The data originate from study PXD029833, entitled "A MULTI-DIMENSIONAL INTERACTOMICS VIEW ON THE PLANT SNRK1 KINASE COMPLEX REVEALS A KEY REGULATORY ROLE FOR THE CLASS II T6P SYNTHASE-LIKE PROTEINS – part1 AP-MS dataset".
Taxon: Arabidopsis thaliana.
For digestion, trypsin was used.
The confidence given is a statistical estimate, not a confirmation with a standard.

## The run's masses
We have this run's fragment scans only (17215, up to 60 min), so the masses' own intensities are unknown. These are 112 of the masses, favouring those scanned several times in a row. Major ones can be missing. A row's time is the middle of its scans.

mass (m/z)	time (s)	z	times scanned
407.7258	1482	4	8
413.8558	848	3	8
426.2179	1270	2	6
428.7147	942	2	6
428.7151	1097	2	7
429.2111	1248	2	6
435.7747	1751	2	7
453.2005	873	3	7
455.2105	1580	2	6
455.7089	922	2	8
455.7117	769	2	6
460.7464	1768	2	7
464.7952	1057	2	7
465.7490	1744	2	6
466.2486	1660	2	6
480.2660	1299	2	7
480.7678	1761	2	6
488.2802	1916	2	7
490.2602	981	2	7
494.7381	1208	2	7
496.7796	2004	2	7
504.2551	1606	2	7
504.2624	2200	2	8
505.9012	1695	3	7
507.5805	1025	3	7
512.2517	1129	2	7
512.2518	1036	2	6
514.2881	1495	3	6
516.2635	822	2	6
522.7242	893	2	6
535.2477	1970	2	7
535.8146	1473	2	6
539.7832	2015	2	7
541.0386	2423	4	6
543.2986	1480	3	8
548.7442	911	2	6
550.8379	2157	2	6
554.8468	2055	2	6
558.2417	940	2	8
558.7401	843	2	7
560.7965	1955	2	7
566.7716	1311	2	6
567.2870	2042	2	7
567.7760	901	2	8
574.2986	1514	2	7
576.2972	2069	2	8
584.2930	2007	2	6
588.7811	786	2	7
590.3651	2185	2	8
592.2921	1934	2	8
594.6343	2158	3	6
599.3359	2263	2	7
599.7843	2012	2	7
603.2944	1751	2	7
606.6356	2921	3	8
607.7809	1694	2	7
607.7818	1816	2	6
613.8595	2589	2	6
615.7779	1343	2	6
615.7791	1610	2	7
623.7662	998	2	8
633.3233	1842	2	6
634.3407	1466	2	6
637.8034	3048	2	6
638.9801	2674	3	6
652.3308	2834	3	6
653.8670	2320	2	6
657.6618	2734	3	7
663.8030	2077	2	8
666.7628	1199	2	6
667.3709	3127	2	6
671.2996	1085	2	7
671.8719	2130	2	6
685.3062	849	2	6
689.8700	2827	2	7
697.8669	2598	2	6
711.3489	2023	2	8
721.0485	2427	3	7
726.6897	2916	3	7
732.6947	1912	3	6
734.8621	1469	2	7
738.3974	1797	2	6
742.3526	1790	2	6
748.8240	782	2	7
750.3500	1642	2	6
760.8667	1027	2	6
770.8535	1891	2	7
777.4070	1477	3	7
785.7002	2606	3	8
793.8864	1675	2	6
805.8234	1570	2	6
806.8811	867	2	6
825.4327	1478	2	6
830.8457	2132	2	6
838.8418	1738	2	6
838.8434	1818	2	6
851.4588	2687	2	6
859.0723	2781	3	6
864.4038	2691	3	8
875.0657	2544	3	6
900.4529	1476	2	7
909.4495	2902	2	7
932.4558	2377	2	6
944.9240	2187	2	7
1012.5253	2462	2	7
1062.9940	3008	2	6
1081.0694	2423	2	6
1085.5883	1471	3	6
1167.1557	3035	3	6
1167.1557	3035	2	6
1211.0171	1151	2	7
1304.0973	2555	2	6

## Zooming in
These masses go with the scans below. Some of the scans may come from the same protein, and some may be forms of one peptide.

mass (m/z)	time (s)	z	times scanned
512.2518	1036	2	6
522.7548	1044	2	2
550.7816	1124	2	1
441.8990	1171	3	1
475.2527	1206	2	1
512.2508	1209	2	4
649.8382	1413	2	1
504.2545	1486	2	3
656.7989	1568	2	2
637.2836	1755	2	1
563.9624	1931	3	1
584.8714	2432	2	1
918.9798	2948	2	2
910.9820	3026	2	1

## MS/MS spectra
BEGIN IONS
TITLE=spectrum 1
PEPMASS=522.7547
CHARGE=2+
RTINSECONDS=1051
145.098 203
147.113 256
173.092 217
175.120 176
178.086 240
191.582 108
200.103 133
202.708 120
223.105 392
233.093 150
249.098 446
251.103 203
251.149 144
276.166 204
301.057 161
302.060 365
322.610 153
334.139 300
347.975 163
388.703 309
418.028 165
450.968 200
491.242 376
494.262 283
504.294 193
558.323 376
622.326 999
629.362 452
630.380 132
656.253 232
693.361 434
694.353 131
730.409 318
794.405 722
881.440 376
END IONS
Proposed sequence: YSTAGASM(+15.99)LK
Probability: 0.98
Protein: Amidophosphoribosyltransferase 1, chloroplastic (ASE1, Q9SI61)
Peak annotations:
  147.11 y1+
  494.26 y4+
  622.33 y6+
  693.36 y7+
  794.41 y8+
  881.44 y9+
  251.10 b2+
  558.32 y6-CH4SO+
  629.36 y7-CH4SO+
  730.41 y8-CH4SO+
  388.70 y8-H2O++
  233.09 b2-H2O+
  334.14 b3-H2O+
  223.11 a2+
  145.10 internal-TA-CO
  173.09 internal-TA
  200.10 internal-AGA

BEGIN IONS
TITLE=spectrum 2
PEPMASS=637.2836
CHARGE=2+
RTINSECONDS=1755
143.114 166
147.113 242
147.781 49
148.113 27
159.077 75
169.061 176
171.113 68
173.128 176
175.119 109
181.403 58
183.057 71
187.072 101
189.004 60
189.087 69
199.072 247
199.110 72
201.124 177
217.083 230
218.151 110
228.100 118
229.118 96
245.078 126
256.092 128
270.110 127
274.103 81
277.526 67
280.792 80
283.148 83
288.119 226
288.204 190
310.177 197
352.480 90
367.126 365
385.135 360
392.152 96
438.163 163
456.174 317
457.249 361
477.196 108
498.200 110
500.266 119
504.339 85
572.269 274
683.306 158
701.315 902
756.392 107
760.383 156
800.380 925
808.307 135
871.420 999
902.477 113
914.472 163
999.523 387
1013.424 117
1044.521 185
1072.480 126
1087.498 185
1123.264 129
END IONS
Proposed sequence: EGSEAVEDFYK
Probability: 0.99
Protein: Calmodulin-binding transcription activator 5 (CAMTA5, O23463)
Peak annotations:
  147.11 y1+
  310.18 y2+
  457.25 y3+
  572.27 y4+
  701.32 y5+
  800.38 y6+
  871.42 y7+
  1087.50 y9+
  187.07 b2+
  274.10 b3+
  683.31 y5-H2O+
  169.06 b2-H2O+
  256.09 b3-H2O+
  385.14 b4-H2O+
  456.17 b5-H2O+
  159.08 a2+
  171.11 internal-AV
  189.09 internal-SE-CO
  199.07 internal-SE-H2O
  201.12 internal-VE-CO
  217.08 internal-SE
  229.12 internal-VE
  245.08 internal-ED
  270.11 internal-SEA-H2O
  288.12 internal-SEA

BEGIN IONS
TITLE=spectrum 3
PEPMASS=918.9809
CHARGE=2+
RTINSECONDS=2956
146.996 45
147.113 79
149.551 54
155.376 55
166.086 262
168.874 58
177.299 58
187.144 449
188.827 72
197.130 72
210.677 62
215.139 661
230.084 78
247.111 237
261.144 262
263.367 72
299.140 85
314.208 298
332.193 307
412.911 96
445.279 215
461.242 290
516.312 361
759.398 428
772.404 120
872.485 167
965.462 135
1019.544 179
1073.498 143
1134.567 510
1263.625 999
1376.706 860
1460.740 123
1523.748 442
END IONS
Proposed sequence: TLVM(+15.99)LEDFLNEALANK
Probability: 0.99
Protein: Eukaryotic translation initiation factor 3 subunit C (TIF3C1, O49160)
Peak annotations:
  147.11 y1+
  332.19 y3+
  445.28 y4+
  516.31 y5+
  759.40 y7+
  872.49 y8+
  1019.54 y9+
  1134.57 y10+
  1263.63 y11+
  1376.71 y12+
  1523.75 y13+
  215.14 b2+
  314.21 b3+
  461.24 b4+
  965.46 b8+
  197.13 b2-H2O+
  187.14 a2+
  247.11 internal-VM(+15.99)

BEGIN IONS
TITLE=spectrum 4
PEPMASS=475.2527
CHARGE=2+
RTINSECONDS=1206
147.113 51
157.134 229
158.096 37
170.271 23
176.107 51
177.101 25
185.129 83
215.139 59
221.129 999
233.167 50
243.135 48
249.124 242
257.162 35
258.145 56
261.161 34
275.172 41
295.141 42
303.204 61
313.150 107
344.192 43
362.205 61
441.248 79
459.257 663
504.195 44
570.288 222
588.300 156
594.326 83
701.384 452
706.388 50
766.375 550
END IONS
Proposed sequence: TFIEPSQK
Probability: 0.99
Protein: Amidophosphoribosyltransferase 1, chloroplastic (ASE1, Q9SI61) (or a close relative)
Peak annotations:
  147.11 y1+
  275.17 y2+
  459.26 y4+
  701.38 y6+
  249.12 b2+
  362.21 b3+
  588.30 b5+
  257.16 y2-H2O+
  258.15 y2-NH3+
  344.19 y3-H2O+
  441.25 y4-H2O+
  570.29 b5-H2O+
  221.13 a2+
  215.14 internal-IE-CO
  233.17 internal-FI-CO
  243.14 internal-IE
  261.16 internal-FI
  295.14 internal-PSQ-H2O
  313.15 internal-PSQ

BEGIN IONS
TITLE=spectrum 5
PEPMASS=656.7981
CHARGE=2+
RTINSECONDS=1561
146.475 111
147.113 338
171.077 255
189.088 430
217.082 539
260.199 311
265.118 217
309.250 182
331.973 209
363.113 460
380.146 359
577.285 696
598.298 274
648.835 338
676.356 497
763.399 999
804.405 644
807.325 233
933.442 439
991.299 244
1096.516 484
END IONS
Proposed sequence: TDYEQVSDDIK
Probability: 0.99
Protein: H/ACA ribonucleoprotein complex subunit 2-like protein (At5g08180, Q9LEY9)
Peak annotations:
  147.11 y1+
  260.20 y2+
  577.29 y5+
  676.36 y6+
  804.41 y7+
  1096.52 y9+
  217.08 b2+
  380.15 b3+
  189.09 a2+

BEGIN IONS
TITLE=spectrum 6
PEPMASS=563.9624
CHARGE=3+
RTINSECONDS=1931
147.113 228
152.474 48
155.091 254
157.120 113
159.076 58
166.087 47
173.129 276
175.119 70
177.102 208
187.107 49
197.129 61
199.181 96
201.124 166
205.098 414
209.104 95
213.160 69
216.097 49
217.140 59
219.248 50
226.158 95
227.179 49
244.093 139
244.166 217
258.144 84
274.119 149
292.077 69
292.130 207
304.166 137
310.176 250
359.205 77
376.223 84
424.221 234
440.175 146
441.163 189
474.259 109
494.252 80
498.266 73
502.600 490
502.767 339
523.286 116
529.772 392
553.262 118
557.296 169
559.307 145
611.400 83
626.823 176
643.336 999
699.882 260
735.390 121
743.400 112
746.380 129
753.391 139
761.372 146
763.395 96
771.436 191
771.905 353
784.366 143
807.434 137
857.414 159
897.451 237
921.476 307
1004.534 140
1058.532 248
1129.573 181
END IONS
Proposed sequence: FGSIGVAHNGNLVNYK
Probability: 0.99
Protein: Amidophosphoribosyltransferase 1, chloroplastic (ASE1, Q9SI61)
Peak annotations:
  147.11 y1+
  310.18 y2+
  424.22 y3+
  523.29 y4+
  807.43 y7+
  921.48 y8+
  1058.53 y9+
  529.77 y9++
  1129.57 y10+
  643.34 y12++
  699.88 y13++
  743.40 y14++
  771.91 y15++
  205.10 b2+
  292.13 b3+
  274.12 b3-H2O+
  763.40 b15-H2O++
  177.10 a2+
  173.13 internal-SI-CO
  201.12 internal-SI
  209.10 internal-AH
  213.16 internal-LV
  258.14 internal-GSI

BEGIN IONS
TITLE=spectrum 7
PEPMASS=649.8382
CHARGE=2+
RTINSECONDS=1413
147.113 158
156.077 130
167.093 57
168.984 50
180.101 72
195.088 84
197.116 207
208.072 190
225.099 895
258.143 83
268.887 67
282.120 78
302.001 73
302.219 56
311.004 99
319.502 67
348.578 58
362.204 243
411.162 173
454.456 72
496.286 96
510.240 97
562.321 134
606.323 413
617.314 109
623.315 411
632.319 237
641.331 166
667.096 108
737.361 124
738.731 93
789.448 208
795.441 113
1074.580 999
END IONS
Proposed sequence: SHGEVNISLSQK
Probability: 0.99
Protein: Eukaryotic translation initiation factor 4G (EIF4G, Q76E23)
Peak annotations:
  147.11 y1+
  362.20 y3+
  562.32 y5+
  789.45 y7+
  1074.58 y10+
  606.32 y11++
  225.10 b2+
  282.12 b3+
  411.16 b4+
  737.36 b7+
  258.14 y2-NH3+
  641.33 precursor-NH3++
  167.09 internal-HG-CO
  195.09 internal-HG

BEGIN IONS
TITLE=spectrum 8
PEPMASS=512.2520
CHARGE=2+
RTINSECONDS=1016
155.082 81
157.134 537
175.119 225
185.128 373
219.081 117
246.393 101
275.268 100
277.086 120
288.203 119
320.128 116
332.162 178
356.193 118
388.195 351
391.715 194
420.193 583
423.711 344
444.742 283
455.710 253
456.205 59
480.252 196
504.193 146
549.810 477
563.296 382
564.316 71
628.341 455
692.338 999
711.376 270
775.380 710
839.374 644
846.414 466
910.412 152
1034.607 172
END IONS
Proposed sequence: LAM(+15.99)EGMSLR
Probability: 0.99
Protein: Ribonuclease II, chloroplastic/mitochondrial (RNR1, Q6NQJ6)
Peak annotations:
  175.12 y1+
  288.20 y2+
  563.30 y5+
  692.34 y6+
  839.37 y7+
  420.19 y7++
  910.41 y8+
  455.71 y8++
  185.13 b2+
  332.16 b3+
  775.38 y7-CH4SO+
  388.20 y7-CH4SO++
  846.41 y8-CH4SO+
  423.71 y8-CH4SO++
  157.13 a2+
  480.25 precursor-CH4SO++
  219.08 internal-AM(+15.99)
  277.09 internal-M(+15.99)E

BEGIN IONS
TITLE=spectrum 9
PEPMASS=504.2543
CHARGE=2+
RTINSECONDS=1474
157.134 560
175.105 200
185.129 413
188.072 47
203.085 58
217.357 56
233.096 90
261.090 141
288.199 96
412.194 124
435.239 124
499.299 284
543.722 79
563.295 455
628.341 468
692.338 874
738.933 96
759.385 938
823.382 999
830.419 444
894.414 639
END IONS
Against scan 8, the neutral mass is about 16.00 Da lighter. The peaks in common include that scan's b2+, y2+, y5+ and y6+. Shifted by that mass, divided by the ion's charge: scan 8's y7+ to 823.38, y7++ to 412.19, y8+ to 894.41.
Proposed sequence: LAMEGMSLR
Probability: 0.99
Protein: Ribonuclease II, chloroplastic/mitochondrial (RNR1, Q6NQJ6)
Peak annotations:
  288.20 y2+
  563.30 y5+
  692.34 y6+
  823.38 y7+
  412.19 y7++
  894.41 y8+
  185.13 b2+
  157.13 a2+
  203.09 internal-AM
  233.10 internal-ME-CO
  261.09 internal-ME

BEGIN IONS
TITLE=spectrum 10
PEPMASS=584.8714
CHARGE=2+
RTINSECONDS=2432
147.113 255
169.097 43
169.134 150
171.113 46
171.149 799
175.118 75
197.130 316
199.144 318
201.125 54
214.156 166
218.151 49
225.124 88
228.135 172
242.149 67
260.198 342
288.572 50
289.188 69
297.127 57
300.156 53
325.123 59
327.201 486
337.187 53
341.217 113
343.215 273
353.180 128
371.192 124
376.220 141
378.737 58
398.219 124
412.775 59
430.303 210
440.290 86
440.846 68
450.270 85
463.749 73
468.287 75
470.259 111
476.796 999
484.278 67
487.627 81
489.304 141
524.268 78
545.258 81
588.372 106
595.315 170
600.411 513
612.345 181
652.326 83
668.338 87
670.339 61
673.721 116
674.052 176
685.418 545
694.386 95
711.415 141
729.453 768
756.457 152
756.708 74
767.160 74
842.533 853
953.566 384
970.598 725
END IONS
Proposed sequence: VVQIEGLAVLK
Probability: 0.99
Protein: Eukaryotic translation initiation factor 3 subunit H (TIF3H1, Q9C5Z2)
Peak annotations:
  147.11 y1+
  260.20 y2+
  430.30 y4+
  600.41 y6+
  729.45 y7+
  842.53 y8+
  970.60 y9+
  199.14 b2+
  327.20 b3+
  440.29 b4+
  953.57 y9-NH3+
  476.80 y9-H2O++
  171.15 a2+
  171.11 internal-GL
  214.16 internal-QI-CO
  228.14 internal-VQ
  242.15 internal-QI
  300.16 internal-IEG
  341.22 internal-VQI
  353.18 internal-QIE-H2O
  371.19 internal-QIE
  470.26 internal-VQIE
Likely co-fragmented peptide: IHFM(+15.99)LSSYAPVISAAK (3+), giving y2+ 218.15, y3+ 289.19, y4+ 376.22, b3+ 398.22, y5+ 489.30, b4+ 545.26, y6+ 588.37

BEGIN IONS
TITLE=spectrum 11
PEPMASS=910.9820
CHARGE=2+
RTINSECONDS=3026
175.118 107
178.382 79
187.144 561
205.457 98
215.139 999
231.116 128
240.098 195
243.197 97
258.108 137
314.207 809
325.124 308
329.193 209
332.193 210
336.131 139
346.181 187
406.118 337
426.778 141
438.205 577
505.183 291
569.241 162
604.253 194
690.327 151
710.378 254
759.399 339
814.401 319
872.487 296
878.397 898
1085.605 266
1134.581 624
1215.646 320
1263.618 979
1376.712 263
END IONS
Compared with scan 3, this peptide measures about 16.00 Da lighter. The peaks in common include scan 3's b2+, b3+, y3+, y7+, y8+, y10+, y11+ and y12+.
Proposed sequence: TLVMLEDFLNEALANK
Probability: 0.99
Protein: Eukaryotic translation initiation factor 3 subunit C (TIF3C1, O49160)
Peak annotations:
  332.19 y3+
  759.40 y7+
  872.49 y8+
  1134.58 y10+
  1263.62 y11+
  1376.71 y12+
  215.14 b2+
  314.21 b3+
  187.14 a2+
  231.12 internal-VM

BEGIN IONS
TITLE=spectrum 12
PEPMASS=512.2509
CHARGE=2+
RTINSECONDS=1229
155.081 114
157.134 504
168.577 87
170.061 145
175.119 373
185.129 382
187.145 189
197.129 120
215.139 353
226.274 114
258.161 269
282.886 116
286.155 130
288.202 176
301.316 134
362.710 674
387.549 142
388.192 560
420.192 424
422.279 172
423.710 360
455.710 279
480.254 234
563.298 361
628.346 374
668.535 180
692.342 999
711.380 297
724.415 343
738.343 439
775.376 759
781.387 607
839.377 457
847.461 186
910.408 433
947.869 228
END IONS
The same precursor as scan 8, but 4 min later. Shared peaks include that scan's y1+, y2+, y5+, y6+, y7+, y7++, y8+ and y8++.
Proposed sequence: LAM(+15.99)EGMSLR
Probability: 0.99
Protein: Ribonuclease II, chloroplastic/mitochondrial (RNR1, Q6NQJ6)
Peak annotations:
  175.12 y1+
  288.20 y2+
  563.30 y5+
  692.34 y6+
  839.38 y7+
  420.19 y7++
  910.41 y8+
  455.71 y8++
  185.13 b2+
  775.38 y7-CH4SO+
  388.19 y7-CH4SO++
  423.71 y8-CH4SO++
  157.13 a2+
  480.25 precursor-CH4SO++

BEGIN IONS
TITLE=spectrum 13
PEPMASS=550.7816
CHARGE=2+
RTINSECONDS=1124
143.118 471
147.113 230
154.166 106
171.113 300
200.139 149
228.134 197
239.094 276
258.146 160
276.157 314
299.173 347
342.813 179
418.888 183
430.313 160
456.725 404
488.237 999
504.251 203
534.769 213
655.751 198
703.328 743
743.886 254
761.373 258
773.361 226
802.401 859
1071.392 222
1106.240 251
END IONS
Proposed sequence: GLQVSQPDEK
Probability: 0.99
Protein: Calmodulin-binding transcription activator 5 (CAMTA5, O23463)
Peak annotations:
  147.11 y1+
  276.16 y2+
  488.24 y4+
  703.33 y6+
  802.40 y7+
  171.11 b2+
  299.17 b3+
  258.15 y2-H2O+
  456.73 y8-H2O++
  143.12 a2+
  200.14 internal-QV-CO
  228.13 internal-QV

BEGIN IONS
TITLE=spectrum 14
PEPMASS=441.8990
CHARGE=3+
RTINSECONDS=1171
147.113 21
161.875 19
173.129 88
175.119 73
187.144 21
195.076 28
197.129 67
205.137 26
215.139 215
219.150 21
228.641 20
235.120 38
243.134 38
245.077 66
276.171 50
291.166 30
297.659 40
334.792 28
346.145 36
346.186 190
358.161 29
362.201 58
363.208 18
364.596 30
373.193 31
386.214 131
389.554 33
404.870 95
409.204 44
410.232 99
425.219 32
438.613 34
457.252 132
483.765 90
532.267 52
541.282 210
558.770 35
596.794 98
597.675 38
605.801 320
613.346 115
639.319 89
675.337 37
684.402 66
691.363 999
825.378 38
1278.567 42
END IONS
Proposed sequence: IEN(+0.98)FKPHAPNR
Probability: 0.99
Protein: Eukaryotic translation initiation factor 4G (EIF4G, Q76E23)
Peak annotations:
  175.12 y1+
  386.21 y3+
  457.25 y4+
  297.66 y5++
  691.36 y6+
  346.19 y6++
  410.23 y7++
  483.77 y8++
  541.28 y9++
  605.80 y10++
  243.13 b2+
  358.16 b3+
  596.79 y10-H2O++
  425.22 b7-H2O++
  215.14 a2+
  235.12 internal-PH
  245.08 internal-EN(+0.98)
  276.17 internal-FK

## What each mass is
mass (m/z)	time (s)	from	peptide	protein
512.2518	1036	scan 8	LAM(+15.99)EGMSLR	RNR1
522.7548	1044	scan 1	YSTAGASM(+15.99)LK	ASE1
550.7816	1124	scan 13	GLQVSQPDEK	CAMTA5
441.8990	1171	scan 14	IEN(+0.98)FKPHAPNR	EIF4G
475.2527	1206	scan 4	TFIEPSQK	ASE1 (or a close relative)
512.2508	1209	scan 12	LAM(+15.99)EGMSLR	RNR1
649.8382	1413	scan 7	SHGEVNISLSQK	EIF4G
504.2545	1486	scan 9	LAMEGMSLR	RNR1
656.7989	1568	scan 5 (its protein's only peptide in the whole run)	TDYEQVSDDIK	At5g08180 (rests on one peptide)
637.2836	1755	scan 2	EGSEAVEDFYK	CAMTA5
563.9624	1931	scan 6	FGSIGVAHNGNLVNYK	ASE1
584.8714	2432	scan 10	VVQIEGLAVLK	TIF3H1
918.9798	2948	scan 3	TLVM(+15.99)LEDFLNEALANK	TIF3C1
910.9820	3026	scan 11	TLVMLEDFLNEALANK	TIF3C1

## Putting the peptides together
- Scans 1, 4 and 6: 3 peptides of Amidophosphoribosyltransferase 1, chloroplastic (ASE1, Q9SI61). These scans cover residues 164-173, 184-199 and 403-410 of its 566 residues. 1 of the peptides could also come from a close relative.
- Scans 2 and 13: 2 peptides of Calmodulin-binding transcription activator 5 (CAMTA5, O23463). These scans cover residues 845-865 of its 923 residues.
- Scans 7 and 14: 2 peptides of Eukaryotic translation initiation factor 4G (EIF4G, Q76E23). These scans cover residues 537-548 and 1709-1719 of its 1727 residues.